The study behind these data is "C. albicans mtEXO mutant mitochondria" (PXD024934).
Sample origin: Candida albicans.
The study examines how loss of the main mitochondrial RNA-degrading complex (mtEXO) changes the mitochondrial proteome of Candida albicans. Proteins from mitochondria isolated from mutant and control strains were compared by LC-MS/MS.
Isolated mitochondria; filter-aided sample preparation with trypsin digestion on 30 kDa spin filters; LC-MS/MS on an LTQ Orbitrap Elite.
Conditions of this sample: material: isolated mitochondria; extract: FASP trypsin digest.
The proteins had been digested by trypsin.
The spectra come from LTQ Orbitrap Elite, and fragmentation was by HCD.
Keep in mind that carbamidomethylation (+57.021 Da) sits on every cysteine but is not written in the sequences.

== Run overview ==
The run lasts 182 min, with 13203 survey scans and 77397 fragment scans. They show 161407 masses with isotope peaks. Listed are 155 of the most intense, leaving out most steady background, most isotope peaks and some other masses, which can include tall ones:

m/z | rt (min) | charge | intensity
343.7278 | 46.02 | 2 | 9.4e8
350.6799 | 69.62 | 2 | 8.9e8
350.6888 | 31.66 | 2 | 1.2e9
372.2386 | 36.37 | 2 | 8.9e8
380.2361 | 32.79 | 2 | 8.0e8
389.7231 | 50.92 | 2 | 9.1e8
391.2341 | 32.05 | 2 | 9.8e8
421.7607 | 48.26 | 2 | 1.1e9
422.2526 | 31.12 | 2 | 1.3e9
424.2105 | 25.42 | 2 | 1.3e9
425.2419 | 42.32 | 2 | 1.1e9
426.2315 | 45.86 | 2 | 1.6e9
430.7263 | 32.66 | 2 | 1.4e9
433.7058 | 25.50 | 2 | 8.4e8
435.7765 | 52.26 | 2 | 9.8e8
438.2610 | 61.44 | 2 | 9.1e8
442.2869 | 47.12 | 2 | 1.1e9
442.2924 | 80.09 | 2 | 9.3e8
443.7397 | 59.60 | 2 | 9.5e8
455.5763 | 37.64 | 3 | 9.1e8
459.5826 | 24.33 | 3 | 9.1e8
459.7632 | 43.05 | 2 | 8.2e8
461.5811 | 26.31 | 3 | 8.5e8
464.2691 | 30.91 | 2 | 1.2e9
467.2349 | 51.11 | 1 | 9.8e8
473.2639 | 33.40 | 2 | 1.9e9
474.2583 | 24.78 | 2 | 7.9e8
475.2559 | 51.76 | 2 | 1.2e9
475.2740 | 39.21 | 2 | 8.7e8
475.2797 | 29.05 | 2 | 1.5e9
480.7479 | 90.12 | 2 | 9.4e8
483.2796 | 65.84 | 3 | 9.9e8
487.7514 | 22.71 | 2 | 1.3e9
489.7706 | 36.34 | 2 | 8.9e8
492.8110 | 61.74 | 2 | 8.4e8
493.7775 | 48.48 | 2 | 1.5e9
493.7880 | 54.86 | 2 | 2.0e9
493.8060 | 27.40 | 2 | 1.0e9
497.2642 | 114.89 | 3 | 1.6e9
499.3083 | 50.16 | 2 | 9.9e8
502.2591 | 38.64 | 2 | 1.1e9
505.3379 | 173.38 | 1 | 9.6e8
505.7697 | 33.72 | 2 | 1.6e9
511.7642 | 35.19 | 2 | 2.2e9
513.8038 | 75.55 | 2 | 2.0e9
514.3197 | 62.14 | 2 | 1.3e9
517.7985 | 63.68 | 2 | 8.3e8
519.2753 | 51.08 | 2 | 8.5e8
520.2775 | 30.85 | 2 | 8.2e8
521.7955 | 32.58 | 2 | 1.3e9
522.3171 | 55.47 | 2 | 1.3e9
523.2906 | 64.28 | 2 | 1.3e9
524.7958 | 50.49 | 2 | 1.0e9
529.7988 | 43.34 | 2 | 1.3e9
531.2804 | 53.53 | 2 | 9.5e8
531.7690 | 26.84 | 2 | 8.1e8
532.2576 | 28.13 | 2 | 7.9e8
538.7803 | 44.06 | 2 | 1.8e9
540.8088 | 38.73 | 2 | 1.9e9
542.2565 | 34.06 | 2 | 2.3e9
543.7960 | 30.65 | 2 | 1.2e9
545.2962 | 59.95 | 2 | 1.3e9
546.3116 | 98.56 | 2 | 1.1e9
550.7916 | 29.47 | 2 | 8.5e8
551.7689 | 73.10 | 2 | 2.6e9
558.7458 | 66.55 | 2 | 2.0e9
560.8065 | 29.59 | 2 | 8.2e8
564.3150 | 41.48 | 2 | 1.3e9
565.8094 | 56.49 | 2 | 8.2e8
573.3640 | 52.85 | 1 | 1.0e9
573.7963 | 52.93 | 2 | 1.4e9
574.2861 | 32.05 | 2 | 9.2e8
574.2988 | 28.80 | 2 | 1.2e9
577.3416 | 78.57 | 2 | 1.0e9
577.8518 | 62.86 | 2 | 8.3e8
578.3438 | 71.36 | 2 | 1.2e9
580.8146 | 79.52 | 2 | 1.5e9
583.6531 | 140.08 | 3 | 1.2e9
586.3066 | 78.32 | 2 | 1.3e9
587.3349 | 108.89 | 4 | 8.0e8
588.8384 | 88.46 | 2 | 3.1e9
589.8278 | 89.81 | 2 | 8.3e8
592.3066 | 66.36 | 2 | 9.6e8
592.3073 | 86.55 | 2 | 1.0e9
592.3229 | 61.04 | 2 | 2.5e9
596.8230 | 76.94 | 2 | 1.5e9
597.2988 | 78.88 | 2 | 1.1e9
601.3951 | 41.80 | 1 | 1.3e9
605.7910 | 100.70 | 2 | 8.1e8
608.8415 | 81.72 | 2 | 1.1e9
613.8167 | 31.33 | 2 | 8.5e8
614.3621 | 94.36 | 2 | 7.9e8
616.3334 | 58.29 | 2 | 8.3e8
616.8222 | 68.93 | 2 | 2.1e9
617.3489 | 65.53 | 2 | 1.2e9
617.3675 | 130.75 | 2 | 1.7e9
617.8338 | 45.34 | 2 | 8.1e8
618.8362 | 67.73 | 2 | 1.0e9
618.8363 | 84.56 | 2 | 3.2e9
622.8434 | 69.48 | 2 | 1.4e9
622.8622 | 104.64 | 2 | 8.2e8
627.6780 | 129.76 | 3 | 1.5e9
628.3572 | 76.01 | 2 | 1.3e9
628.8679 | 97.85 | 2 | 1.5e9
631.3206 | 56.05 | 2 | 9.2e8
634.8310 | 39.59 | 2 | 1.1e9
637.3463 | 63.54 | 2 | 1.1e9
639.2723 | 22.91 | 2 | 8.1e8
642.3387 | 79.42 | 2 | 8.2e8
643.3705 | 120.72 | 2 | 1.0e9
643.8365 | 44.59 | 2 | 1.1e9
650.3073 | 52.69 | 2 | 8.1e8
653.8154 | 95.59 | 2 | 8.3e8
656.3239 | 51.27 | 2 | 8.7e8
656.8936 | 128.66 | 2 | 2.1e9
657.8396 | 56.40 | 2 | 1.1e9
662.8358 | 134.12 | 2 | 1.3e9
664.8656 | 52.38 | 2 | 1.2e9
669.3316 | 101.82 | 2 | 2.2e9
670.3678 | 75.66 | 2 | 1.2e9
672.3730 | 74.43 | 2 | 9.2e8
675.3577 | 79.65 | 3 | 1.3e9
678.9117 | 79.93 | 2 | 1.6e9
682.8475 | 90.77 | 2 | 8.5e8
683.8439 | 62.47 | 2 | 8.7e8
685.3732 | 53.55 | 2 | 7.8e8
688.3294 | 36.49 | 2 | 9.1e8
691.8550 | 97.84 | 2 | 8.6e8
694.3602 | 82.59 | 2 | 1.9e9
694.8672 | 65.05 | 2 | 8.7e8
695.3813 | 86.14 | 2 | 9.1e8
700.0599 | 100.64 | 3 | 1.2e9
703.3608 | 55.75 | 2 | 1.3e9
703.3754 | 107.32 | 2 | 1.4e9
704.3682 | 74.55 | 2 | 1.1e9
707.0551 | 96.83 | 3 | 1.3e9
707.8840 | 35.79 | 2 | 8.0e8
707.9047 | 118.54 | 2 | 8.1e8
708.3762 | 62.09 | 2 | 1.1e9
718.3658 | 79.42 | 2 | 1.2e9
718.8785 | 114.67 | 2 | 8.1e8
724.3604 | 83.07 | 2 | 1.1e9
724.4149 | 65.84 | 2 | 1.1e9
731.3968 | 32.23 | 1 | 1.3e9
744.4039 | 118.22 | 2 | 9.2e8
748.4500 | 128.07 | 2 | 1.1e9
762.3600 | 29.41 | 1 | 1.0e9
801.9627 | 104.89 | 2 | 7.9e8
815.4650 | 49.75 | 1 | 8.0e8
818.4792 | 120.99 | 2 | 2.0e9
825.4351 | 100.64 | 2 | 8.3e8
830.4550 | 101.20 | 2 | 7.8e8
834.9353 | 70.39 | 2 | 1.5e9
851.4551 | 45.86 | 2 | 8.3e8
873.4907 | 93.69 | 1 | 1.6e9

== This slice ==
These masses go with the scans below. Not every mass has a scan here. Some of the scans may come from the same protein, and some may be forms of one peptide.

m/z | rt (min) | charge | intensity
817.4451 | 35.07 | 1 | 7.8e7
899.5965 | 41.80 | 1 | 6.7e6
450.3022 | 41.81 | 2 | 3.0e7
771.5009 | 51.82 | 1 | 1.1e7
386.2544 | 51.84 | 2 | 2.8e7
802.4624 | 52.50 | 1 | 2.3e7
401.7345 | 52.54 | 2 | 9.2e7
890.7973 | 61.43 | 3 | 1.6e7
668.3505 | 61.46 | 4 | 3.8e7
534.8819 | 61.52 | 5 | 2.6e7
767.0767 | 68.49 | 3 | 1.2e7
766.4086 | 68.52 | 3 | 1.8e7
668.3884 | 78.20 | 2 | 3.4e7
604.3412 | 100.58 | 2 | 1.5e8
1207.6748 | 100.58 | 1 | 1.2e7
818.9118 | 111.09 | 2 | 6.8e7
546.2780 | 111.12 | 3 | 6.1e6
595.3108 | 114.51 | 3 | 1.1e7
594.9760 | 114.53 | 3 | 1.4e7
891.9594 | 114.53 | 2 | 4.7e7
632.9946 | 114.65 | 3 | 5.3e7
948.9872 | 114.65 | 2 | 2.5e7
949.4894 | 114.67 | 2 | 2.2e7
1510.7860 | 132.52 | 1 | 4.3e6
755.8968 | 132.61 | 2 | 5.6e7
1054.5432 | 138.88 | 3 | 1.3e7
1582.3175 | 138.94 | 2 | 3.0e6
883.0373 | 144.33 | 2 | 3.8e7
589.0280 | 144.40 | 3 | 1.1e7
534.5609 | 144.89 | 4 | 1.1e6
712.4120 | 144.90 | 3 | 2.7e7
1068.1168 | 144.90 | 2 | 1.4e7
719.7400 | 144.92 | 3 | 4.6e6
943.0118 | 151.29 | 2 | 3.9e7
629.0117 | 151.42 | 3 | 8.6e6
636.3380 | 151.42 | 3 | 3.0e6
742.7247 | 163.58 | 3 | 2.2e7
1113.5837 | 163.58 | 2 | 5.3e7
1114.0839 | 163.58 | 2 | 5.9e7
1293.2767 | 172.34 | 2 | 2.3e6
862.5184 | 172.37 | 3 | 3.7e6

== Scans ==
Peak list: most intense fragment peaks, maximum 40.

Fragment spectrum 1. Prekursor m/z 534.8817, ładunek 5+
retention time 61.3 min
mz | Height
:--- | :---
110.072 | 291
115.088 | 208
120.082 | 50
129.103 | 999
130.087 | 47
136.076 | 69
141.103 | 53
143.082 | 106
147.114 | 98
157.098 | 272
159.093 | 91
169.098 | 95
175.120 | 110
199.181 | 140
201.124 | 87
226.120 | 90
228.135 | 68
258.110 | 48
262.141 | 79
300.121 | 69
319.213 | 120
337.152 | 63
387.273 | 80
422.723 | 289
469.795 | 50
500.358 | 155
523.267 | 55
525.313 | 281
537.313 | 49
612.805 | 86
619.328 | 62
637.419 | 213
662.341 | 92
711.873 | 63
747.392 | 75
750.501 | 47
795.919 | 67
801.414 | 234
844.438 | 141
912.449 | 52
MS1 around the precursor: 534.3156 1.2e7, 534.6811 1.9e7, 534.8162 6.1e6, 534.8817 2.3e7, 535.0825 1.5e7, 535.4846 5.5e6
Putative peptide: GVAADLSHINTPAVVTGHQPANKEDK with an M+1 precursor
Confidence in the match: 85%
What each peak is: 110.072 (H immonium); 115.088 (internal AA-CO); 129.103 (a2+); 130.087 (y1-NH3+); 141.103 (internal PA-CO); 143.082 (internal AA); 147.114 (y1+); 157.098 (b2+); 169.098 (internal PA); 201.124 (internal LS); 226.120 (internal QP); 228.135 (b3+); 258.110 (internal AAD); 262.141 (y2+); 612.805 (y11++); 662.341 (y12++); 711.873 (y13++); 747.392 (y14++); 795.919 (y15++); 801.414 (y7+); 912.449 (y8-NH3+)

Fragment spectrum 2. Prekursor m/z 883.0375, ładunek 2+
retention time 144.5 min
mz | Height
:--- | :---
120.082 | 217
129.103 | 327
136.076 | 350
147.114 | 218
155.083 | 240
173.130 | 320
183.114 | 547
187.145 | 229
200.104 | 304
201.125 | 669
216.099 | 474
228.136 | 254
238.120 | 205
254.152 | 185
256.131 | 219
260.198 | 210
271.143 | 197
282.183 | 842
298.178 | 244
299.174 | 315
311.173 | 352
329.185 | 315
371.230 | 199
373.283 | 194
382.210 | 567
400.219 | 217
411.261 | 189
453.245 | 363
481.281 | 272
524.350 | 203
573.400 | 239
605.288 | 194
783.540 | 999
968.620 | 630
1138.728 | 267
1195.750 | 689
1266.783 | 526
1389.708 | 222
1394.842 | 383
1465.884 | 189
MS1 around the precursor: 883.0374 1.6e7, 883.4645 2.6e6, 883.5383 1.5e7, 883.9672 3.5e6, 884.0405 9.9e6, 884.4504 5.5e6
Putative peptide: VTVAGAAGGIGQPLSLLLK
Confidence in the match: 99%
What each peak is: 129.103 (y1-H2O+); 147.114 (y1+); 173.130 (a2+); 183.114 (b2-H2O+); 200.104 (internal AGA); 201.125 (b2+); 228.136 (internal VAG); 260.198 (y2+); 271.143 (internal AGAA); 282.183 (b3-H2O+); 298.178 (internal PLS); 299.174 (internal IGQ); 329.185 (internal TVAG); 371.230 (b4+); 373.283 (y3+); 411.261 (internal PLSL); 481.281 (b6-H2O+); 524.350 (internal PLSLL); 573.400 (y5+); 783.540 (y7+); 968.620 (y9+); 1138.728 (y11+); 1195.750 (y12+); 1266.783 (y13+); 1394.842 (y15+); 1465.884 (y16+)

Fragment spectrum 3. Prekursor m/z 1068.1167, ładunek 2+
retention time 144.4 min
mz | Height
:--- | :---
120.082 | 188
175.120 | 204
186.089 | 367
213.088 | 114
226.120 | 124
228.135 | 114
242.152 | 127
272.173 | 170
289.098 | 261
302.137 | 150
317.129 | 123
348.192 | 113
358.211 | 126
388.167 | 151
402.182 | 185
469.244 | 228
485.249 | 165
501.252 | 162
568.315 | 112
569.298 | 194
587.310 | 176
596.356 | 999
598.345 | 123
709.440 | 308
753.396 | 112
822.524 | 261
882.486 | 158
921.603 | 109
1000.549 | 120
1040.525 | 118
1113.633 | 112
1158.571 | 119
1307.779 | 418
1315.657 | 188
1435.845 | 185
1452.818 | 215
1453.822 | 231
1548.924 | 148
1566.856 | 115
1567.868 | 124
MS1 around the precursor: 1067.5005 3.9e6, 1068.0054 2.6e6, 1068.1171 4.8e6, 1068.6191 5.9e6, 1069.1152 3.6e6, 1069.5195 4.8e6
Putative peptide: TAITEALQGTDLVIIPAGVPR
Confidence in the match: 90%
What each peak is: 175.120 (y1+); 186.089 (internal QG); 226.120 (internal PAG); 228.135 (internal AGV); 242.152 (internal LQ); 272.173 (y2+); 302.137 (internal TEA); 569.298 (b6-H2O+); 587.310 (b6+); 596.356 (y6+); 709.440 (y7+); 822.524 (y8+); 921.603 (y9+); 1307.779 (y13+); 1435.845 (y14+); 1548.924 (y15+)

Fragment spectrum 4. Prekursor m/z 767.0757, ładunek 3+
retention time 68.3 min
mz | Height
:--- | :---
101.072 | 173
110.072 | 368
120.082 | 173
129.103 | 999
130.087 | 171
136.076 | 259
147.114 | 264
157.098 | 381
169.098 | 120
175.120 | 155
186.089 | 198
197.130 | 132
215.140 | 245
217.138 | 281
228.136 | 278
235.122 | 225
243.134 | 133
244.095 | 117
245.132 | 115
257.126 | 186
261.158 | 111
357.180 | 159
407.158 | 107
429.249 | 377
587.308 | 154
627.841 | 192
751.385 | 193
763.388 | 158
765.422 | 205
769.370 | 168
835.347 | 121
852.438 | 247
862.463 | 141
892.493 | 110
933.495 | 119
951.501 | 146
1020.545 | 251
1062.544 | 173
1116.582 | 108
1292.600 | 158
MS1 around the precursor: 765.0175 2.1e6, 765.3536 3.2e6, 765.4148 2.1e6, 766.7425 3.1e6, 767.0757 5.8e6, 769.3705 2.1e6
Putative peptide: GVAADLSHINTPAVVTGHQPANK with an M+2 precursor
Confidence in the match: 80%
Not ruled out: GVAADLSHIN[+0.9840]TPAVVTGHQPANK with an M+1 precursor, probability 10%
A deamidated peptide is hard to tell from a heavier isotope of the unmodified one.
What each peak is (top candidate): 101.072 (Q immonium); 110.072 (H immonium); 129.103 (a2+); 130.087 (y1-NH3+); 147.114 (y1+); 157.098 (b2+); 169.098 (internal PA); 186.089 (internal AN); 228.136 (b3+); 261.158 (y2+); 357.180 (internal VAAD); 429.249 (y4+); 751.385 (b8+); 852.438 (y8+); 933.495 (y9-H2O+); 951.501 (y9+); 1062.544 (y21-NH3++)

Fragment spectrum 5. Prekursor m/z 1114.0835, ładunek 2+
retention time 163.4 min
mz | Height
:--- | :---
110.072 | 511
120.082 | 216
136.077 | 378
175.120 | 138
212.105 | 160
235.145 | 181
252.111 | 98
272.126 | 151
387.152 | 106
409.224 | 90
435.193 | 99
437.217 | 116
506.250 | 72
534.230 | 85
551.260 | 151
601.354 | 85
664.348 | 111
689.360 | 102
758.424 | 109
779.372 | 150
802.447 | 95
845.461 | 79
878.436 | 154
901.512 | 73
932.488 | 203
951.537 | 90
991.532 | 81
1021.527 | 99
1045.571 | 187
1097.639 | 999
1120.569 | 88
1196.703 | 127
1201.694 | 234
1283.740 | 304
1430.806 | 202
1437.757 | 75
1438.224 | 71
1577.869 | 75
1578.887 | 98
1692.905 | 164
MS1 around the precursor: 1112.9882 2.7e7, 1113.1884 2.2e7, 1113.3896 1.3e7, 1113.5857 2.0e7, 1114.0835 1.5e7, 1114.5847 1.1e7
Putative peptide: YVDGVDFFSVPVVLSQGEIR with an M+1 precursor
Confidence in the match: 99%
What each peak is: 120.082 (F immonium); 136.077 (Y immonium); 175.120 (y1+); 235.145 (a2+); 272.126 (internal VDG); 387.152 (internal DGVD); 435.193 (b4+); 689.360 (y6+); 802.447 (y7+); 901.512 (y8+); 1097.639 (y10+); 1196.703 (y11+); 1283.740 (y12+); 1430.806 (y13+); 1577.869 (y14+); 1692.905 (y15+)

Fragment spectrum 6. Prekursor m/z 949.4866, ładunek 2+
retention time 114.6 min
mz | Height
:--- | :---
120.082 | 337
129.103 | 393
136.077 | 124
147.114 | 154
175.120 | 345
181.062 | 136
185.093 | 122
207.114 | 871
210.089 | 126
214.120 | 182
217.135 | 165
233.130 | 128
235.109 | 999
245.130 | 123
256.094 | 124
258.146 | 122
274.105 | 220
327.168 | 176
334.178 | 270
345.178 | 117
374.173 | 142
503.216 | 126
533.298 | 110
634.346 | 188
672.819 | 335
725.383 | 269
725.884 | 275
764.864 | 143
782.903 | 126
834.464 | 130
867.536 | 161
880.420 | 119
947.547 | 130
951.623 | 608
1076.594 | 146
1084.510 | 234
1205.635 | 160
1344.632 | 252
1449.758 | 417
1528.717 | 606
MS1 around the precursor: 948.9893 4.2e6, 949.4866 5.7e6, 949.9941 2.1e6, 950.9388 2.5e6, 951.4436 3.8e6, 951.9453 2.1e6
Putative peptide: SFVNPFEELTVTKEEK with an M+1 precursor
Confidence in the match: 70%
Not ruled out: SFVN[+0.9840]PFEELTVTKEEK, probability 25%
A deamidated peptide is hard to tell from a heavier isotope of the unmodified one.
What each peak is (top candidate): 120.082 (F immonium); 129.103 (y1-H2O+); 147.114 (y1+); 207.114 (a2+); 214.120 (internal VN); 217.135 (internal PF-CO); 235.109 (b2+); 245.130 (internal PF); 258.146 (y2-H2O+); 334.178 (b3+); 374.173 (internal PFE); 503.216 (internal PFEE); 533.298 (y4+); 634.346 (y5+); 725.383 (y12++); 725.884 (y12++ 13C); 834.464 (y7+); 947.547 (y8+); 1076.594 (y9+); 1205.635 (y10+); 1449.758 (y12+)

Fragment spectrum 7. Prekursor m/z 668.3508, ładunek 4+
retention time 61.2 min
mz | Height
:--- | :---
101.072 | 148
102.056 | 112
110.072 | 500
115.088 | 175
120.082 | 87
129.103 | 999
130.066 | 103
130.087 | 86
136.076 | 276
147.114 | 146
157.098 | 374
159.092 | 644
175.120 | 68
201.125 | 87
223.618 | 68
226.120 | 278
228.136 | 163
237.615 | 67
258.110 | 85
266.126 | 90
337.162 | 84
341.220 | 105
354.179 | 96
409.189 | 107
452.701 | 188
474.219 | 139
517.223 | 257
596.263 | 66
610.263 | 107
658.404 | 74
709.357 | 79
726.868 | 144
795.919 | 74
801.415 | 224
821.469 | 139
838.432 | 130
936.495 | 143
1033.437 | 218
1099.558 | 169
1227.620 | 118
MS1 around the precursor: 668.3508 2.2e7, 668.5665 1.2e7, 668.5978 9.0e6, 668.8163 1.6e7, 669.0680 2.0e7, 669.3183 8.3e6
Putative peptide: GVAADLSHINTPAVVTGHQPANKEDK with an M+1 precursor
Confidence in the match: 60%
What each peak is: 101.072 (Q immonium); 102.056 (E immonium); 110.072 (H immonium); 129.103 (a2+); 130.087 (y1-NH3+); 147.114 (y1+); 157.098 (b2+); 228.136 (b3+); 258.110 (internal AAD); 795.919 (y15++); 801.415 (y7+); 838.432 (y24+++)

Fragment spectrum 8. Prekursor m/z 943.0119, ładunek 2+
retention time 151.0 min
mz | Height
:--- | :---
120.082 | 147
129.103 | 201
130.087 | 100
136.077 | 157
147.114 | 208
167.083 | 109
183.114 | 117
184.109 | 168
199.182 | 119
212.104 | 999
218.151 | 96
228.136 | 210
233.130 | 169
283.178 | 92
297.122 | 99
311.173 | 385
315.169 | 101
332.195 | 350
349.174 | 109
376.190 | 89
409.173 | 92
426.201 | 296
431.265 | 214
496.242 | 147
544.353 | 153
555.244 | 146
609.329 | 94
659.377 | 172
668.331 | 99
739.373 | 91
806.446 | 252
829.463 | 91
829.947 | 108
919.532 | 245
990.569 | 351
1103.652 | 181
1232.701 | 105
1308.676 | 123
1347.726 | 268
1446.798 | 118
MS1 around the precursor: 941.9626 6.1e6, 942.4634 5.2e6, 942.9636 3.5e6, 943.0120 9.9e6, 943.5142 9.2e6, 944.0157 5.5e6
Putative peptide: LNPNVDELALFDIVNAK
Confidence in the match: 99%
What each peak is: 120.082 (F immonium); 129.103 (y1-H2O+); 130.087 (y1-NH3+); 147.114 (y1+); 184.109 (internal NP-CO); 212.104 (internal NP); 218.151 (y2+); 228.136 (b2+); 311.173 (internal PNV); 315.169 (y3-NH3+); 332.195 (y3+); 376.190 (internal LFD); 426.201 (internal PNVD); 431.265 (y4+); 544.353 (y5+); 555.244 (internal PNVDE); 659.377 (y6+); 668.331 (internal PNVDEL); 806.446 (y7+); 919.532 (y8+); 990.569 (y9+); 1103.652 (y10+); 1232.701 (y11+); 1347.726 (y12+); 1446.798 (y13+)
Looks chimeric with: EANPYSEELLQIFSDK (2+), giving 349.174 (y3+); 496.242 (y4+); 609.329 (y5+); 1308.676 (y11+)

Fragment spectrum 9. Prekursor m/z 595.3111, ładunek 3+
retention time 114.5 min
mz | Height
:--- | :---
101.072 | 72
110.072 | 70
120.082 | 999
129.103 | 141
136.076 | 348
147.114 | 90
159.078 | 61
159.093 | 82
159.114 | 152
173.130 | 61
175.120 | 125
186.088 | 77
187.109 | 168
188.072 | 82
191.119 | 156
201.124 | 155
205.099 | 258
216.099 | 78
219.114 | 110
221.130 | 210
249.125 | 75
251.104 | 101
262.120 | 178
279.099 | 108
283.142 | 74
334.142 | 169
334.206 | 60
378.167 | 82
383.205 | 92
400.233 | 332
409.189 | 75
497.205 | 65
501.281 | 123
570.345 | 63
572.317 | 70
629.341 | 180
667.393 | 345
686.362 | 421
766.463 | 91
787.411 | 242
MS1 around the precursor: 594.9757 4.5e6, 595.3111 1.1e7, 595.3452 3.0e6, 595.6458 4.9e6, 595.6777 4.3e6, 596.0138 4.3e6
Putative peptide: FADYVISSLTGGATPAGR with an M+1 precursor
Confidence in the match: 99%
What each peak is: 120.082 (F immonium); 136.076 (Y immonium); 159.078 (internal TG); 173.130 (internal IS-CO); 175.120 (y1+); 186.088 (internal GGA); 191.119 (a2+); 201.124 (internal IS); 216.099 (internal TGG); 219.114 (b2+); 251.104 (internal DY-CO); 279.099 (internal DY); 334.142 (b3+); 378.167 (internal DYV); 383.205 (y4-NH3+); 400.233 (y4+); 497.205 (b4+); 501.281 (y5+); 572.317 (y6+); 629.341 (y7+); 686.362 (y8+); 787.411 (y9+)

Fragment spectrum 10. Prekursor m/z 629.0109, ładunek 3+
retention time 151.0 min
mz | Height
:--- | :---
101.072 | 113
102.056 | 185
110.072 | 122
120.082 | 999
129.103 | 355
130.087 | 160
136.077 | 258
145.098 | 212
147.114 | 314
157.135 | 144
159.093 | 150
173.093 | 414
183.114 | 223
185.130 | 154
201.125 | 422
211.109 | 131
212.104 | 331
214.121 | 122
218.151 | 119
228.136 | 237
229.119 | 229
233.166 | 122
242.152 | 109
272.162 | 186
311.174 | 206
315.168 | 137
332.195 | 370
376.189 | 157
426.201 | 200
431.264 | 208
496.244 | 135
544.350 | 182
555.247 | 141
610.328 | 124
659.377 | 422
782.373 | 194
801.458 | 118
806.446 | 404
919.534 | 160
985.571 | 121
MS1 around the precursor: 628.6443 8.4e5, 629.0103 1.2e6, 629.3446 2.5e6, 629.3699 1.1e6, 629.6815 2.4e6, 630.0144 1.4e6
Same neutral mass as scan 8, in a different charge state and at about the same time. Recurring here: scan 8's y1+, y2+, y3+, y4+, y5+, y6+, y7+ and y8+.
Putative peptide: LNPNVDELALFDIVNAK
Confidence in the match: 99%
What each peak is: 102.056 (E immonium); 120.082 (F immonium); 129.103 (y1-H2O+); 130.087 (y1-NH3+); 147.114 (y1+); 157.135 (internal LA-CO); 185.130 (internal LA); 201.125 (y2-NH3+); 211.109 (b2-NH3+); 212.104 (internal NP); 214.121 (internal NV); 218.151 (y2+); 228.136 (b2+); 229.119 (internal DI); 311.174 (internal PNV); 315.168 (y3-NH3+); 332.195 (y3+); 376.189 (internal LFD); 426.201 (internal PNVD); 431.264 (y4+); 544.350 (y5+); 555.247 (internal PNVDE); 659.377 (y6+); 782.373 (b7+); 806.446 (y7+); 919.534 (y8+)

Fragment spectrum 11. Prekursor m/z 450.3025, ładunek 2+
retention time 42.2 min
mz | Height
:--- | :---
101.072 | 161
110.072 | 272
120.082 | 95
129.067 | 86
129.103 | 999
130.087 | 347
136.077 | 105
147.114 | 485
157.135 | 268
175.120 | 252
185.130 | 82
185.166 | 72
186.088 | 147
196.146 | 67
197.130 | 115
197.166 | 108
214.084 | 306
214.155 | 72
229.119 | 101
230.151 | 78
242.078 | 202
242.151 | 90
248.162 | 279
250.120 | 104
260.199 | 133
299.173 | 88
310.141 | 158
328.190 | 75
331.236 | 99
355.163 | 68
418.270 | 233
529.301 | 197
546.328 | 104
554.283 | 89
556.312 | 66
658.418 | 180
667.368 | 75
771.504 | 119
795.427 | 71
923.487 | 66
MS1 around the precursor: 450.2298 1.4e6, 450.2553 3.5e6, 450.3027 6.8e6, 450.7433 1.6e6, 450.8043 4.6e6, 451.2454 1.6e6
Putative peptide: KLVEVALK
Confidence in the match: 99%
What each peak is: 129.103 (y1-H2O+); 130.087 (y1-NH3+); 147.114 (y1+); 260.199 (y2+); 328.190 (internal VEV); 331.236 (y3+); 658.418 (y6+); 771.504 (y7+)

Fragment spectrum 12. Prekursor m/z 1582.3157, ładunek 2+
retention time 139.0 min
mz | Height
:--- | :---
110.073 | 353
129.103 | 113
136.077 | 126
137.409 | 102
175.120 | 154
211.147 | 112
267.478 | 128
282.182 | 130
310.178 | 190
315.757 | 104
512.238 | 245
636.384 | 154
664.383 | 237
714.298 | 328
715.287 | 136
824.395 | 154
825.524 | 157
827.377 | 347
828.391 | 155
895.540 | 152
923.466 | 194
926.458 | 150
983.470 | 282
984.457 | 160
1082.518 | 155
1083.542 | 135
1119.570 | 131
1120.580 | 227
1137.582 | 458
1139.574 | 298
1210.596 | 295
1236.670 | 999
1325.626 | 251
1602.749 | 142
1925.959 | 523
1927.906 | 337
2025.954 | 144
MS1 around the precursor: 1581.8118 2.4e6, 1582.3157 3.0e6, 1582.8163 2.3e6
Putative peptide: ISVIGGHSGDTIVPLINYDAGVGVLSDSDYK with an M+2 precursor
Confidence in the match: 99%
What each peak is: 110.073 (H immonium); 129.103 (y1-H2O+); 136.077 (Y immonium); 211.147 (internal PL); 282.182 (b3-H2O+); 310.178 (y2+); 512.238 (y4+); 636.384 (a7+); 664.383 (b7+); 714.298 (y6+); 827.377 (y7+); 923.466 (b10+); 926.458 (y8+); 983.470 (y9+); 1082.518 (y10+); 1119.570 (b12-H2O+); 1120.580 (b12-H2O+ 13C); 1137.582 (b12+); 1139.574 (y11+); 1210.596 (y12+); 1236.670 (b13+); 1325.626 (y13+); 1602.749 (y15+); 1925.959 (y18+)

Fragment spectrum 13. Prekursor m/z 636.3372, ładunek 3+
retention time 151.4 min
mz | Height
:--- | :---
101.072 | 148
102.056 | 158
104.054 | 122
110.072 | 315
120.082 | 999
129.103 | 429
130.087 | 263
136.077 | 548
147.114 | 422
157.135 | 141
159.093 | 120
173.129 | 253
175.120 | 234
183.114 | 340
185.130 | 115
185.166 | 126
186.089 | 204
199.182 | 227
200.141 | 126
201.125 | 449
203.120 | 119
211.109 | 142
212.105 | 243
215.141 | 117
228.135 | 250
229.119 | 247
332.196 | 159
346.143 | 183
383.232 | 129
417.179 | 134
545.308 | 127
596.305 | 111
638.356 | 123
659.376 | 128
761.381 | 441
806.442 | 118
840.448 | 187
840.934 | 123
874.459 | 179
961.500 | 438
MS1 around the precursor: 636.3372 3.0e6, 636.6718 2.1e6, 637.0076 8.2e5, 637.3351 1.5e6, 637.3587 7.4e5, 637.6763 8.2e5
Putative peptide: no peptide assigned

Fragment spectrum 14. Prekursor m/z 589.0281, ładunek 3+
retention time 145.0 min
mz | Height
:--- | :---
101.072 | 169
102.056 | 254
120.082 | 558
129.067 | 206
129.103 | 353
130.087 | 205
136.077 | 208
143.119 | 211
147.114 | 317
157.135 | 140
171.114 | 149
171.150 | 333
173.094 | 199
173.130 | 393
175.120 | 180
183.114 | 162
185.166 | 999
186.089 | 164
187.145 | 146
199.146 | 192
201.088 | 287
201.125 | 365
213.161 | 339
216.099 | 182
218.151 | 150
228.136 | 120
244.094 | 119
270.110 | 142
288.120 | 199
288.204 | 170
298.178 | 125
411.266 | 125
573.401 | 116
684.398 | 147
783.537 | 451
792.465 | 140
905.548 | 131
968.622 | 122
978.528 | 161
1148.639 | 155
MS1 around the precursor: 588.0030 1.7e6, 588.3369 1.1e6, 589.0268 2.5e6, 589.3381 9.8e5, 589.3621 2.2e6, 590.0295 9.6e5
Same neutral mass as scan 2, at another charge. The peaks in common include scan 2's b2+, y1+, y5+, y7+ and y9+.
Putative peptide: VTVAGAAGGIGQPLSLLLK
Confidence in the match: 90%
What each peak is: 101.072 (Q immonium); 129.103 (y1-H2O+); 130.087 (y1-NH3+); 147.114 (y1+); 173.130 (a2+); 183.114 (b2-H2O+); 186.089 (internal AGG); 187.145 (y3++); 201.125 (b2+); 228.136 (internal VAG); 298.178 (internal PLS); 411.266 (internal PLSL); 573.401 (y5+); 783.537 (y7+); 968.622 (y9+)

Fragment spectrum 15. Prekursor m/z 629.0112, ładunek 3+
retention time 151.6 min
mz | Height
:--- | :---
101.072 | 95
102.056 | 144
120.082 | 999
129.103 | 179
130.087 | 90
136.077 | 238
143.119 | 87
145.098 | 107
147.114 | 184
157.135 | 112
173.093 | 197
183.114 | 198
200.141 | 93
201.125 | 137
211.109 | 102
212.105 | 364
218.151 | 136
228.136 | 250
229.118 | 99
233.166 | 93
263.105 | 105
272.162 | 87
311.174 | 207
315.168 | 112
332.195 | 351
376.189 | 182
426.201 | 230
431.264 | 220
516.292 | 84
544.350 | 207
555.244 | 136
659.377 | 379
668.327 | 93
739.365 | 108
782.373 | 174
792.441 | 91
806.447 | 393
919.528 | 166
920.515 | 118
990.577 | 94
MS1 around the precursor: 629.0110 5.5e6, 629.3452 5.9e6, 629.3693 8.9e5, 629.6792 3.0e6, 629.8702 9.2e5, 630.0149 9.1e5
Same precursor as scan 10. Shared peaks include scan 10's y1+, y2+, y3+, y4+, y5+, y6+, y7+ and y8+.
Putative peptide: LNPNVDELALFDIVNAK
Confidence in the match: 99%
What each peak is: 102.056 (E immonium); 120.082 (F immonium); 129.103 (y1-H2O+); 130.087 (y1-NH3+); 147.114 (y1+); 200.141 (a2+); 201.125 (y2-NH3+); 211.109 (b2-NH3+); 212.105 (internal NP); 218.151 (y2+); 228.136 (b2+); 229.118 (internal DI); 263.105 (internal FD); 311.174 (internal PNV); 315.168 (y3-NH3+); 332.195 (y3+); 376.189 (internal LFD); 426.201 (internal PNVD); 431.264 (y4+); 544.350 (y5+); 555.244 (internal PNVDE); 659.377 (y6+); 668.327 (internal PNVDEL); 782.373 (b7+); 806.447 (y7+); 919.528 (y8+); 990.577 (y9+)

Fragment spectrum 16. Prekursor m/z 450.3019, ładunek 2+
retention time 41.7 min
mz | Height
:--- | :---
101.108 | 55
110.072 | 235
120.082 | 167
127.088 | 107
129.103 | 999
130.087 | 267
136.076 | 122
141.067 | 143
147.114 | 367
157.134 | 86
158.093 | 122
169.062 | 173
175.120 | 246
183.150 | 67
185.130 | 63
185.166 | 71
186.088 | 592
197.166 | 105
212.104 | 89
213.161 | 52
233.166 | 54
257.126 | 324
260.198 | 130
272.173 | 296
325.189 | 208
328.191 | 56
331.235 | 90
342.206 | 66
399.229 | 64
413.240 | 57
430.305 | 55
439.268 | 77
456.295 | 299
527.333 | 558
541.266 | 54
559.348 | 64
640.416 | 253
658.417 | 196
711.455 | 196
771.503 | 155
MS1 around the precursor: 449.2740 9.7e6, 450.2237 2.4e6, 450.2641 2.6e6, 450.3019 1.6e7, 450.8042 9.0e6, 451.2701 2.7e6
Same precursor as scan 11. Shared peaks include scan 11's y1+, y2+, y3+, y6+ and y7+.
Putative peptide: KLVEVALK
Confidence in the match: 99%
What each peak is: 101.108 (a1+); 129.103 (y1-H2O+); 130.087 (y1-NH3+); 147.114 (y1+); 260.198 (y2+); 328.191 (internal VEV); 331.235 (y3+); 342.206 (internal LVE); 399.229 (internal VEVA); 413.240 (internal EVAL); 430.305 (y4+); 559.348 (y5+); 658.417 (y6+); 771.503 (y7+)
Looks chimeric with: ANAIAPLAR (2+), giving 175.120 (y1+); 186.088 (b2+); 257.126 (b3+); 456.295 (y4+); 527.333 (y5+); 640.416 (y6+); 711.455 (y7+)

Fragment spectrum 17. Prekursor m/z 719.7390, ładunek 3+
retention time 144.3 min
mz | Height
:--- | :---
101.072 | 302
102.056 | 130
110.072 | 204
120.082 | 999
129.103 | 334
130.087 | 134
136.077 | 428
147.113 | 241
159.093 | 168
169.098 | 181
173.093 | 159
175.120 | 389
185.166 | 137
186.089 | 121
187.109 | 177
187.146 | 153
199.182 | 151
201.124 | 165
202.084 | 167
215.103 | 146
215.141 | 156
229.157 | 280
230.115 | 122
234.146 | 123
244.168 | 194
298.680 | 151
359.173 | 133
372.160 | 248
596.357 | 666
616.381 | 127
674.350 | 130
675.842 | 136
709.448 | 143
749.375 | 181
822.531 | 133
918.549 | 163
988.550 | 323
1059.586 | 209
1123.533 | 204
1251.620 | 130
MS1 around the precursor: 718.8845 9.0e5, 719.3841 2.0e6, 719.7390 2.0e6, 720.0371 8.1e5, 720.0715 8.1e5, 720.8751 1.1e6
Putative peptide: TAITEALQGTDLVIIPAGVPR and a sodium ion in place of a proton (+21.982 Da), position not fixed by the fragments
Confidence in the match: 40%
What each peak is: 101.072 (Q immonium); 102.056 (E immonium); 173.093 (b2+); 175.120 (y1+); 298.680 (y6++); 596.357 (y6+); 709.448 (y7+); 822.531 (y8+); 1123.533 (b11+)

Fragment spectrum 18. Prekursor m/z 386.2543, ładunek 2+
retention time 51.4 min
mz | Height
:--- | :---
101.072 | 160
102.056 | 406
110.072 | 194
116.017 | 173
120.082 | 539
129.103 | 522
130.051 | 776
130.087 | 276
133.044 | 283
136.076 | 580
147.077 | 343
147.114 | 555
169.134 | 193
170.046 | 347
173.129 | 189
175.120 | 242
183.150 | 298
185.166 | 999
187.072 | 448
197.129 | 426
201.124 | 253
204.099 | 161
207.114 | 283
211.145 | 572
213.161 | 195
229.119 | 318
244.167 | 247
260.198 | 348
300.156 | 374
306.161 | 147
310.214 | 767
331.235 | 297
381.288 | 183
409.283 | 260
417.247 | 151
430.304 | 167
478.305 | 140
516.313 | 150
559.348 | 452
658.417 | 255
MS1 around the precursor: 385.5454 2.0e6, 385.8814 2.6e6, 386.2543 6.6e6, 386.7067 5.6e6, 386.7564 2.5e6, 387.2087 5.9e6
Relative to scan 16, this peptide measures about 128.10 Da lighter. Shared peaks include that scan's y1+, y2+, y3+, y4+, y5+ and y6+.
Putative peptide: LVEVALK
Confidence in the match: 99%
What each peak is: 102.056 (E immonium); 129.103 (y1-H2O+); 130.087 (y1-NH3+); 147.114 (y1+); 185.166 (a2+); 213.161 (b2+); 260.198 (y2+); 300.156 (internal EVA); 331.235 (y3+); 430.304 (y4+); 559.348 (y5+); 658.417 (y6+)

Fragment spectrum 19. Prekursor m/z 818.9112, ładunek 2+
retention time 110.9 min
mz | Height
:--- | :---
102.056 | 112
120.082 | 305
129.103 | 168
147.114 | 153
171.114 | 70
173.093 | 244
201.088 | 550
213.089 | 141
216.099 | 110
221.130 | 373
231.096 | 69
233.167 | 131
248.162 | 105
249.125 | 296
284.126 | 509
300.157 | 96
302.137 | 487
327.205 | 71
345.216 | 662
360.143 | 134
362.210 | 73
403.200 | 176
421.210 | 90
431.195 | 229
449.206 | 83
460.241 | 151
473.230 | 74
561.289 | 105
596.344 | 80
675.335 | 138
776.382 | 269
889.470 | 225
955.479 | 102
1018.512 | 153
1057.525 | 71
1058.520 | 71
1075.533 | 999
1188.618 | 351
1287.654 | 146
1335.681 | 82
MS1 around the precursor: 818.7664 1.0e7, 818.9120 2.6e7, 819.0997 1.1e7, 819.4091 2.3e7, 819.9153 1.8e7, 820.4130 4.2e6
Putative peptide: AETFLGELTNTDPTK
Confidence in the match: 99%
What each peak is: 102.056 (E immonium); 120.082 (F immonium); 129.103 (y1-H2O+); 147.114 (y1+); 171.114 (internal LG); 173.093 (a2+); 201.088 (b2+); 213.089 (internal DP); 216.099 (internal TN); 221.130 (internal TF-CO); 248.162 (y2+); 249.125 (internal TF); 284.126 (b3-H2O+); 300.157 (internal LGE); 302.137 (b3+); 327.205 (y3-H2O+); 345.216 (y3+); 362.210 (internal TFL); 421.210 (a4+); 431.195 (b4-H2O+); 449.206 (b4+); 460.241 (y4+); 561.289 (y5+); 675.335 (y6+); 776.382 (y7+); 889.470 (y8+); 1018.512 (y9+); 1057.525 (y10-H2O+); 1058.520 (b10-H2O+); 1075.533 (y10+); 1188.618 (y11+); 1335.681 (y12+)

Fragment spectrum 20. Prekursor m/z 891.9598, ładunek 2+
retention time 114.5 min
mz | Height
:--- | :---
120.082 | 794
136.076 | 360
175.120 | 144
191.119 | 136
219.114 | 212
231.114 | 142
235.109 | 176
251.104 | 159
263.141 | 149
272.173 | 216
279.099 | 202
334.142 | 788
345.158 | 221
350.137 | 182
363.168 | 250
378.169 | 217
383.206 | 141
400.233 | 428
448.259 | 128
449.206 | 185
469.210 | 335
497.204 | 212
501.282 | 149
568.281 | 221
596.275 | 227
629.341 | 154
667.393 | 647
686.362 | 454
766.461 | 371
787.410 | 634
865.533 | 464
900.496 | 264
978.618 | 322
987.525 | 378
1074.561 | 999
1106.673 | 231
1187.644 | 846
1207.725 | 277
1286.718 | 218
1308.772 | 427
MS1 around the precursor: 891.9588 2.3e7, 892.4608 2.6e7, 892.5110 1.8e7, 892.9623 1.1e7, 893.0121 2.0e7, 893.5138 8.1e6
Putative peptide: FADYVISSLTGGATPAGR
Confidence in the match: 99%
What each peak is: 120.082 (F immonium); 136.076 (Y immonium); 175.120 (y1+); 191.119 (a2+); 219.114 (b2+); 251.104 (internal DY-CO); 263.141 (internal YV); 279.099 (internal DY); 334.142 (b3+); 350.137 (internal ADY); 378.169 (internal DYV); 383.206 (y4-NH3+); 400.233 (y4+); 449.206 (internal ADYV); 469.210 (a4+); 497.204 (b4+); 501.282 (y5+); 568.281 (a5+); 596.275 (b5+); 629.341 (y7+); 686.362 (y8+); 787.410 (y9+); 900.496 (y10+); 987.525 (y11+); 1074.561 (y12+); 1187.644 (y13+); 1286.718 (y14+)
Looks chimeric with: FTNITTQLVVPNAIPR (2+), giving 272.173 (y2+); 363.168 (b3+); 667.393 (y6+); 766.461 (y7+); 865.533 (y8+); 978.618 (y9+); 1106.673 (y10+); 1207.725 (y11+); 1308.772 (y12+)

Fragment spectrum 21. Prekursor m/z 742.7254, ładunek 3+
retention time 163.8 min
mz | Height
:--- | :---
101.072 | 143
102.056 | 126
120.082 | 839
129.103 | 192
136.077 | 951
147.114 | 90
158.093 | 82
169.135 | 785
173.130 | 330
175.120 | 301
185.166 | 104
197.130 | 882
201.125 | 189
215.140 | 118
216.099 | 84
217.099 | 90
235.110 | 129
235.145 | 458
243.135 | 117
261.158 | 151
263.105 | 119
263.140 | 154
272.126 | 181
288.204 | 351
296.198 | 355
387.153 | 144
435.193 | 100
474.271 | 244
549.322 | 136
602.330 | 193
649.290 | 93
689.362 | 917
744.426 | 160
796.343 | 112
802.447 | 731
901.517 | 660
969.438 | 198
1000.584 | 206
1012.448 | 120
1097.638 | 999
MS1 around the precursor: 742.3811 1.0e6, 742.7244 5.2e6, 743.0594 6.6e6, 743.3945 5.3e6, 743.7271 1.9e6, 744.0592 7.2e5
Putative peptide: YVDGVDFFSVPVVLSQGEIR
Confidence in the match: 99%
What each peak is: 101.072 (Q immonium); 102.056 (E immonium); 120.082 (F immonium); 136.077 (Y immonium); 158.093 (y1-NH3+); 169.135 (internal VP-CO); 173.130 (internal LS-CO); 175.120 (y1+); 197.130 (internal VP); 201.125 (internal LS); 215.140 (internal EI-CO); 216.099 (internal SQ); 217.099 (internal FS-H2O); 235.110 (internal FS); 235.145 (a2+); 243.135 (internal EI); 263.105 (internal DF); 263.140 (b2+); 272.126 (internal VDG); 288.204 (y2+); 296.198 (internal VPV); 387.153 (internal DGVD); 435.193 (b4+); 474.271 (y4+); 549.322 (y10++); 602.330 (y5+); 649.290 (b6+); 689.362 (y6+); 802.447 (y7+); 901.517 (y8+); 1000.584 (y9+); 1012.448 (b9-H2O+); 1097.638 (y10+)

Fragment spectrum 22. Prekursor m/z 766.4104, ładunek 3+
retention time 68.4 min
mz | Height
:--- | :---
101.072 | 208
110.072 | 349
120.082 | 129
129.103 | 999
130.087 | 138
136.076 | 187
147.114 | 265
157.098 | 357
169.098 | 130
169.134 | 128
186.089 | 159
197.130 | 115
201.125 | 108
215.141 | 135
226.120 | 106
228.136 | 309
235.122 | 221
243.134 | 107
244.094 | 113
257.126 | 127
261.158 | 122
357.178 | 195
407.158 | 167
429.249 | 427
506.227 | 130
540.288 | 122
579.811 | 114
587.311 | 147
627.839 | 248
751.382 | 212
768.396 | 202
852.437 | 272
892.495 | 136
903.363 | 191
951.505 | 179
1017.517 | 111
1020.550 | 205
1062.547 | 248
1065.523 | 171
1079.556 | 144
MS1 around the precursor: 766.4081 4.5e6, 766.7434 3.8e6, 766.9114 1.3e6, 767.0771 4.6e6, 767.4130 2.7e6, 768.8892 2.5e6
Putative peptide: GVAADLSHINTPAVVTGHQPANK
Confidence in the match: 90%
What each peak is: 101.072 (Q immonium); 110.072 (H immonium); 129.103 (a2+); 130.087 (y1-NH3+); 147.114 (y1+); 157.098 (b2+); 169.098 (internal PA); 186.089 (internal AN); 201.125 (internal LS); 226.120 (internal QP); 228.136 (b3+); 261.158 (y2+); 357.178 (internal VAAD); 429.249 (y4+); 751.382 (b8+); 852.437 (y8+); 951.505 (y9+); 1062.547 (y21-NH3++); 1079.556 (b11+)

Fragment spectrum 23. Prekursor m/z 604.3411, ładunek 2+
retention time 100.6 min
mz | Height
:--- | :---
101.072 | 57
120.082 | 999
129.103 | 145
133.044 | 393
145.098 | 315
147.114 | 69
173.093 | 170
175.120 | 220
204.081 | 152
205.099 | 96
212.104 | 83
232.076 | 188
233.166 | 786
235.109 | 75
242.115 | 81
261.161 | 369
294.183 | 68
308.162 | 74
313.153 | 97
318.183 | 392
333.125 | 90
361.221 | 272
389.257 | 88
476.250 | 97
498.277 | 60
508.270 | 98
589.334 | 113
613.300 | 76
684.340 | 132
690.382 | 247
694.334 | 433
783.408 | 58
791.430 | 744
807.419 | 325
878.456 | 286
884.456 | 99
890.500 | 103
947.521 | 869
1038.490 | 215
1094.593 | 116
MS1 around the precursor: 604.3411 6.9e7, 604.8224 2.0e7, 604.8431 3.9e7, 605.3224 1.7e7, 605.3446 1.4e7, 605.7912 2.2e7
Putative peptide: LFGVTTLDSVR
Confidence in the match: 99%
What each peak is: 120.082 (F immonium); 175.120 (y1+); 205.099 (internal FG); 233.166 (a2+); 261.161 (b2+); 318.183 (b3+); 361.221 (y3+); 476.250 (y4+); 589.334 (y5+); 690.382 (y6+); 791.430 (y7+); 890.500 (y8+); 947.521 (y9+); 1094.593 (y10+)

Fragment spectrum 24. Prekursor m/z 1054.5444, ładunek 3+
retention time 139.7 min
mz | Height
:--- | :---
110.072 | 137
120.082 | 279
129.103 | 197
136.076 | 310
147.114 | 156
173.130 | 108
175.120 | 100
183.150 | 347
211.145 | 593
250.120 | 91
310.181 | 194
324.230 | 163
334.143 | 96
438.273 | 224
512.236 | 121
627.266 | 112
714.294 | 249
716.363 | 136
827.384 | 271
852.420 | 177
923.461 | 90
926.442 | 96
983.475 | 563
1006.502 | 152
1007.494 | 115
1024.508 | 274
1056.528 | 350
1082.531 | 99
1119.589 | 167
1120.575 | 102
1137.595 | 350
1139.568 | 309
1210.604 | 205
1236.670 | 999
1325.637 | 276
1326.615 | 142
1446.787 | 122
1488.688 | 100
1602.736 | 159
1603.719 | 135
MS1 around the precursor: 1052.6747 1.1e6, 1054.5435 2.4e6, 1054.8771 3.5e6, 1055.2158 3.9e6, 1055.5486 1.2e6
Putative peptide: ISVIGGHSGDTIVPLINYDAGVGVLSDSDYK
Confidence in the match: 99%
What each peak is: 110.072 (H immonium); 129.103 (y1-H2O+); 136.076 (Y immonium); 147.114 (y1+); 173.130 (a2+); 183.150 (internal PL-CO); 211.145 (internal PL); 310.181 (y2+); 324.230 (internal PLI); 438.273 (internal PLIN); 512.236 (y4+); 627.266 (y5+); 714.294 (y6+); 716.363 (internal PLINYD); 827.384 (y7+); 923.461 (b10+); 926.442 (y8+); 983.475 (y9+); 1006.502 (b11-H2O+); 1024.508 (b11+); 1082.531 (y10+); 1119.589 (b12-H2O+); 1137.595 (b12+); 1139.568 (y11+); 1210.604 (y12+); 1236.670 (b13+); 1325.637 (y13+); 1446.787 (b15+); 1488.688 (y14+); 1602.736 (y15+)

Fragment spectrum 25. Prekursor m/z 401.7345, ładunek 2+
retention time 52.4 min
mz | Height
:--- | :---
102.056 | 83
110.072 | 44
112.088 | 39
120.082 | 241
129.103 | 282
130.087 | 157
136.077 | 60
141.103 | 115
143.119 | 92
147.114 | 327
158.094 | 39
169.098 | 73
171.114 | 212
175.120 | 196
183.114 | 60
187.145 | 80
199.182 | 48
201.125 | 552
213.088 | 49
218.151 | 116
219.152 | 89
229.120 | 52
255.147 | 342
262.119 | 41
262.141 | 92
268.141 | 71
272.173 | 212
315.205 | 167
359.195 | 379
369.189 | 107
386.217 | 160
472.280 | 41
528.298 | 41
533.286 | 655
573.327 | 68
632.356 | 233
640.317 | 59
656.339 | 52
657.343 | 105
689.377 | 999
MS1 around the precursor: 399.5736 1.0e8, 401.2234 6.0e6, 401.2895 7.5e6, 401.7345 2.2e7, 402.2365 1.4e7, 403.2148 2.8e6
Putative peptide: LGVFNPR
Confidence in the match: 99%
What each peak is: 112.088 (R-NH3 immonium); 120.082 (F immonium); 143.119 (a2+); 158.094 (y1-NH3+); 171.114 (b2+); 175.120 (y1+); 255.147 (y2-NH3+); 262.119 (internal FN); 272.173 (y2+); 369.189 (y3-NH3+); 386.217 (y3+); 533.286 (y4+); 632.356 (y5+); 689.377 (y6+)

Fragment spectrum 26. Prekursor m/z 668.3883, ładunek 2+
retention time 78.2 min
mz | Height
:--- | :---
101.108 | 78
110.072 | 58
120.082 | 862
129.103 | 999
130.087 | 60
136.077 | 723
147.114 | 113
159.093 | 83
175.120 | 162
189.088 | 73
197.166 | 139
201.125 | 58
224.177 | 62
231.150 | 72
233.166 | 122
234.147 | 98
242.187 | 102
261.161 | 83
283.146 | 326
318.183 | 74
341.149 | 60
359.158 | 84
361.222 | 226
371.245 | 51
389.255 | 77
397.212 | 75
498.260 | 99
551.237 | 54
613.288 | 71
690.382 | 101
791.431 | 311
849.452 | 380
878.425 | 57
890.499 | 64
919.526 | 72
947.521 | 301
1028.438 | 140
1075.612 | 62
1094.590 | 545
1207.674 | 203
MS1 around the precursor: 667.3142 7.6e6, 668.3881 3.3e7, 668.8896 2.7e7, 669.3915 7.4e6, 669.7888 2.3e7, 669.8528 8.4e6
Compared with scan 23, this peptide measures about 128.09 Da heavier. Shared peaks include that scan's y1+, y3+, y6+, y7+, y8+, y9+ and y10+. Moved by the same mass: scan 23's b2+ to 389.255 (b3+ here).
Putative peptide: KLFGVTTLDSVR
Confidence in the match: 99%
What each peak is: 101.108 (a1+); 120.082 (F immonium); 175.120 (y1+); 201.125 (internal VT); 224.177 (b2-H2O+); 233.166 (internal LF-CO); 242.187 (b2+); 261.161 (internal LF); 318.183 (internal LFG); 361.222 (y3+); 371.245 (b3-H2O+); 389.255 (b3+); 690.382 (y6+); 791.431 (y7+); 890.499 (y8+); 947.521 (y9+); 1094.590 (y10+); 1207.674 (y11+)

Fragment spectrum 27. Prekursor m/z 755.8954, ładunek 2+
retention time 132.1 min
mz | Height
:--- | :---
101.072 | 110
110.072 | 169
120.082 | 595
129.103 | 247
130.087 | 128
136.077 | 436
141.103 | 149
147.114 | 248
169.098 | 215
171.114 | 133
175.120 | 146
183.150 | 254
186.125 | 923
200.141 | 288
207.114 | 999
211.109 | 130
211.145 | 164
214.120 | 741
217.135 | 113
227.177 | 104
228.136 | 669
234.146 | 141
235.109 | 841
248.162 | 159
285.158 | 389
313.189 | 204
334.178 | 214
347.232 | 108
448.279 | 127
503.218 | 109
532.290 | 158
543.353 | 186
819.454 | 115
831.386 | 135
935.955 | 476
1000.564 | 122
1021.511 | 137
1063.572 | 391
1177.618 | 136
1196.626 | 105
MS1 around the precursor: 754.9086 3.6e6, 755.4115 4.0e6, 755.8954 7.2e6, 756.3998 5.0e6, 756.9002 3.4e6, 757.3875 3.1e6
Putative peptide: SFVNPFEELTVTK
Confidence in the match: 99%
What each peak is: 120.082 (F immonium); 129.103 (y1-H2O+); 130.087 (y1-NH3+); 147.114 (y1+); 207.114 (a2+); 235.109 (b2+); 248.162 (y2+); 334.178 (b3+); 347.232 (y3+); 448.279 (y4+); 503.218 (internal PFEE); 532.290 (y9++); 543.353 (y5-H2O+); 819.454 (y7+); 1063.572 (y9+); 1177.618 (y10+)

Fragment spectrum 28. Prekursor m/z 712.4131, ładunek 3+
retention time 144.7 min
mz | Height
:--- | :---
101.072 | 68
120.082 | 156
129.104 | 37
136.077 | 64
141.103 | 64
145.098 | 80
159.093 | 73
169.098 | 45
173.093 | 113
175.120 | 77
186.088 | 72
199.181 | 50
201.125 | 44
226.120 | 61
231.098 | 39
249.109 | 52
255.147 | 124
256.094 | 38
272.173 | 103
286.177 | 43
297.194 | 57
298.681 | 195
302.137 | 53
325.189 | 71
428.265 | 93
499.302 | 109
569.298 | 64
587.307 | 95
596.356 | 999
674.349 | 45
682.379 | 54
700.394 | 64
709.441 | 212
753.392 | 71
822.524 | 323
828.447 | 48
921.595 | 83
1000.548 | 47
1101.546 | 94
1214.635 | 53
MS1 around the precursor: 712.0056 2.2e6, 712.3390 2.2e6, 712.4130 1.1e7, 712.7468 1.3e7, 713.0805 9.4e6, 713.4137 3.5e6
The same neutral mass as scan 3, in a different charge state and at about the same time. The peaks in common include that scan's b6+, y1+, y2+, y6+, y7+, y8+ and y9+.
Putative peptide: TAITEALQGTDLVIIPAGVPR
Confidence in the match: 99%
What each peak is: 101.072 (Q immonium); 141.103 (internal PA-CO); 145.098 (a2+); 169.098 (internal PA); 173.093 (b2+); 175.120 (y1+); 186.088 (internal QG); 226.120 (internal PAG); 231.098 (internal TE); 255.147 (y2-NH3+); 272.173 (y2+); 286.177 (b3+); 298.681 (y6++); 302.137 (internal TEA); 325.189 (internal PAGV); 428.265 (y4+); 499.302 (y5+); 569.298 (b6-H2O+); 587.307 (b6+); 596.356 (y6+); 682.379 (b7-H2O+); 700.394 (b7+); 709.441 (y7+); 822.524 (y8+); 828.447 (b8+); 921.595 (y9+); 1101.546 (b11+); 1214.635 (b12+)

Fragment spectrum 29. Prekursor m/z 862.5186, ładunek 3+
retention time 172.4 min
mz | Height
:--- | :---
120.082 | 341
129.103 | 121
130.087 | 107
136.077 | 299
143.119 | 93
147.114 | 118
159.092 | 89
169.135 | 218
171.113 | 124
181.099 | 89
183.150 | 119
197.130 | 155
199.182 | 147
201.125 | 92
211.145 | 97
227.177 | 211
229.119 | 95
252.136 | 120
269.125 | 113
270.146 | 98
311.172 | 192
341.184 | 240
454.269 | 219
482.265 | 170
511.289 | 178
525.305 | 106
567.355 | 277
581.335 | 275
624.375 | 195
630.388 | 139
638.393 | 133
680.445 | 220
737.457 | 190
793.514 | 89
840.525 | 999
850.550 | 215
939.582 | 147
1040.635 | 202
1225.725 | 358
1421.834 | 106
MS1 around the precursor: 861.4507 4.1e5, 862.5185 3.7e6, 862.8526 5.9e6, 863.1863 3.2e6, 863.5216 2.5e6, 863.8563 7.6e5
Putative peptide: VAPTAAILIISNPVNATVPIAAEVLK
Confidence in the match: 90%
What each peak is: 129.103 (y1-H2O+); 130.087 (y1-NH3+); 143.119 (a2+); 147.114 (y1+); 169.135 (internal PV-CO); 171.113 (b2+); 183.150 (internal PI-CO); 197.130 (internal PV); 199.182 (internal IL-CO); 201.125 (internal IS); 211.145 (internal PI); 227.177 (internal IL); 229.119 (internal EV); 252.136 (internal APT-H2O); 270.146 (internal APT); 311.172 (internal NPV); 341.184 (internal APTA); 454.269 (internal PTAAI); 482.265 (internal PIAAE); 511.289 (b6+); 567.355 (internal PTAAIL); 581.335 (internal PIAAEV); 624.375 (b7+); 630.388 (y6+); 737.457 (b8+); 840.525 (y8+); 850.550 (b9+); 939.582 (y9+); 1040.635 (y10+); 1225.725 (y12+); 1421.834 (y14+)

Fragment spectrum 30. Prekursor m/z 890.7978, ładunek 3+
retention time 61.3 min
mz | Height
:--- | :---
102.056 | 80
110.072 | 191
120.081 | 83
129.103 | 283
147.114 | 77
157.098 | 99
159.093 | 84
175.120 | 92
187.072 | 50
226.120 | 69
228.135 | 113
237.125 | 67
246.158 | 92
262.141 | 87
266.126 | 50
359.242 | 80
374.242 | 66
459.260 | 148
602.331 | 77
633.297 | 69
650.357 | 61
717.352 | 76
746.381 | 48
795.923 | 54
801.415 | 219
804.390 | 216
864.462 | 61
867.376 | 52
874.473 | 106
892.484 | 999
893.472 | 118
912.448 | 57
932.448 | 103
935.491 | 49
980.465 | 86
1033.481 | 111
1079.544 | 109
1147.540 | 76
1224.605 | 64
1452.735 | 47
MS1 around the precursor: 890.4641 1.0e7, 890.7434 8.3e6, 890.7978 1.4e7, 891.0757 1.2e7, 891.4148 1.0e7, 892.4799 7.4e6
Putative peptide: GVAADLSHINTPAVVTGHQPANKEDK with an M+1 precursor
Confidence in the match: 90%
What each peak is: 102.056 (E immonium); 110.072 (H immonium); 129.103 (a2+); 147.114 (y1+); 157.098 (b2+); 228.135 (b3+); 262.141 (y2+); 795.923 (y15++); 801.415 (y7+); 864.462 (b9+); 912.448 (y8-NH3+); 1079.544 (b11+); 1224.605 (y11+)

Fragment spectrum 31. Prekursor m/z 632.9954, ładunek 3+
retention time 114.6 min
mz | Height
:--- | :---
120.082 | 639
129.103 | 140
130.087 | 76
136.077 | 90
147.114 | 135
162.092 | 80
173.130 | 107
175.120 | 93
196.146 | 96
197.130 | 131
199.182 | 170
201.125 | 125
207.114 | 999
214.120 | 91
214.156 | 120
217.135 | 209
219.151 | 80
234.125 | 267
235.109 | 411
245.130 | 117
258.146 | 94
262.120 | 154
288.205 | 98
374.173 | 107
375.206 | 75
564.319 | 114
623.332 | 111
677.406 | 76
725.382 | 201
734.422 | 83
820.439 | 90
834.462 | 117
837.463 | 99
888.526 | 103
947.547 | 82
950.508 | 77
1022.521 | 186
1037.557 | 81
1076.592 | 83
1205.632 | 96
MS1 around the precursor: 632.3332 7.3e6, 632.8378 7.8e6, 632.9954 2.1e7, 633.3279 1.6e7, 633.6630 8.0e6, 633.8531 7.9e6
Relative to scan 27, the neutral mass is about 386.19 Da heavier. Recurring here: scan 27's b2+ and y1+. Shifted by that mass, divided by the ion's charge: that scan's y4+ to 834.462 (y7+ here), y7+ to 1205.632 (y10+ here), y9++ to 725.382 (y12++ here).
Putative peptide: SFVNPFEELTVTKEEK
Confidence in the match: 90%
What each peak is: 120.082 (F immonium); 129.103 (y1-H2O+); 130.087 (y1-NH3+); 147.114 (y1+); 173.130 (internal TV-CO); 201.125 (internal TV); 207.114 (a2+); 214.120 (internal VN); 217.135 (internal PF-CO); 235.109 (b2+); 245.130 (internal PF); 258.146 (y2-H2O+); 374.173 (internal PFE); 725.382 (y12++); 834.462 (y7+); 947.547 (y8+); 1076.592 (y9+); 1205.632 (y10+)

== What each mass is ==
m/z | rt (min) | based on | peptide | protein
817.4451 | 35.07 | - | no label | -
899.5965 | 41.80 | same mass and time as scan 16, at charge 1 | KLVEVALK | MDH1-3
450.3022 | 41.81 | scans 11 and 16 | KLVEVALK | MDH1-3
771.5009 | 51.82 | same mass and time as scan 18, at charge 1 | LVEVALK | MDH1-3
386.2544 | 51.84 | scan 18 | LVEVALK | MDH1-3
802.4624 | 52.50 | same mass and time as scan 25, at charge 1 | LGVFNPR | MDH1-3
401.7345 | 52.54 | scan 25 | LGVFNPR | MDH1-3
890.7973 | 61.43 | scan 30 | GVAADLSHINTPAVVTGHQPANKEDK with an M+1 precursor | MDH1-3
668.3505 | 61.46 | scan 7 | GVAADLSHINTPAVVTGHQPANKEDK with an M+1 precursor (uncertain) | MDH1-3, if the peptide is right
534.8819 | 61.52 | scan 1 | GVAADLSHINTPAVVTGHQPANKEDK with an M+1 precursor | MDH1-3
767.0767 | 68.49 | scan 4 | GVAADLSHINTPAVVTGHQPANK with an M+2 precursor (uncertain) | MDH1-3
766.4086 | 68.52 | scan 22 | GVAADLSHINTPAVVTGHQPANK | MDH1-3
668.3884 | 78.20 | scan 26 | KLFGVTTLDSVR | MDH1-3
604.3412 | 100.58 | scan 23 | LFGVTTLDSVR | MDH1-3
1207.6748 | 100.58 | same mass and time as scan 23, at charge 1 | LFGVTTLDSVR | MDH1-3
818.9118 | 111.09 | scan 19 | AETFLGELTNTDPTK | MDH1-3
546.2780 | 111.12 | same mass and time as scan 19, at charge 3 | AETFLGELTNTDPTK | MDH1-3
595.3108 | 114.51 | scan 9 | FADYVISSLTGGATPAGR with an M+1 precursor | MDH1-3
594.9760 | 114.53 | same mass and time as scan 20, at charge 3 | FADYVISSLTGGATPAGR | MDH1-3
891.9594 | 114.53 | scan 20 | FADYVISSLTGGATPAGR | MDH1-3
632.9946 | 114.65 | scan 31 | SFVNPFEELTVTKEEK | MDH1-3
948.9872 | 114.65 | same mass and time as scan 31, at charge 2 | SFVNPFEELTVTKEEK | MDH1-3
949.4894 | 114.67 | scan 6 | SFVNPFEELTVTKEEK with an M+1 precursor (uncertain) | MDH1-3
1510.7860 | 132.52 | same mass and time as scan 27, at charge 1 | SFVNPFEELTVTK | MDH1-3
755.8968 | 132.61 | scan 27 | SFVNPFEELTVTK | MDH1-3
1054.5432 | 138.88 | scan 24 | ISVIGGHSGDTIVPLINYDAGVGVLSDSDYK | MDH1-3
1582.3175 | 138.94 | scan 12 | ISVIGGHSGDTIVPLINYDAGVGVLSDSDYK with an M+2 precursor | MDH1-3
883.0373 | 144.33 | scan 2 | VTVAGAAGGIGQPLSLLLK | MDH1-3
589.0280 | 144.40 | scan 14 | VTVAGAAGGIGQPLSLLLK | MDH1-3
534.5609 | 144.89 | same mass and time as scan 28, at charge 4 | TAITEALQGTDLVIIPAGVPR | MDH1-3
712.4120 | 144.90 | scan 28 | TAITEALQGTDLVIIPAGVPR | MDH1-3
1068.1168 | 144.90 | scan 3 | TAITEALQGTDLVIIPAGVPR | MDH1-3
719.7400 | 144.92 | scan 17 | TAITEALQGTDLVIIPAGVPR, carrying a sodium ion in place of a proton (+21.982 Da) at an undetermined site (only a guess) | MDH1-3, if the peptide is right
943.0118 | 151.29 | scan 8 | LNPNVDELALFDIVNAK | MDH1-3
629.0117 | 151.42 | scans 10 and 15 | LNPNVDELALFDIVNAK | MDH1-3
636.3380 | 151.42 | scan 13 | no label | -
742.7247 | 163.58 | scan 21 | YVDGVDFFSVPVVLSQGEIR | MDH1-3
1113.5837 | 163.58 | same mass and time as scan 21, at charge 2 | YVDGVDFFSVPVVLSQGEIR | MDH1-3
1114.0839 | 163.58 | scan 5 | YVDGVDFFSVPVVLSQGEIR with an M+1 precursor | MDH1-3
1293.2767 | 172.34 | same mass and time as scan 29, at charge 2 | VAPTAAILIISNPVNATVPIAAEVLK | MDH1-3
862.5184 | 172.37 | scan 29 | VAPTAAILIISNPVNATVPIAAEVLK | MDH1-3

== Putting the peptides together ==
- Scans 1, 2, 3, 4, 5, 6, 8, 9, 10, 11, 12, 14, 15, 16, 18, 19, 20, 21, 22, 23, 24, 25, 26, 27, 28, 29, 30 and 31: 17 peptides of Malate dehydrogenase (MDH1-3, Q5A5S6). These scans cover residues 4-86, 113-138, 140-173, 178-208, 242-259 and 281-324 of its 342 residues. Scans 7 and 17 may belong here too.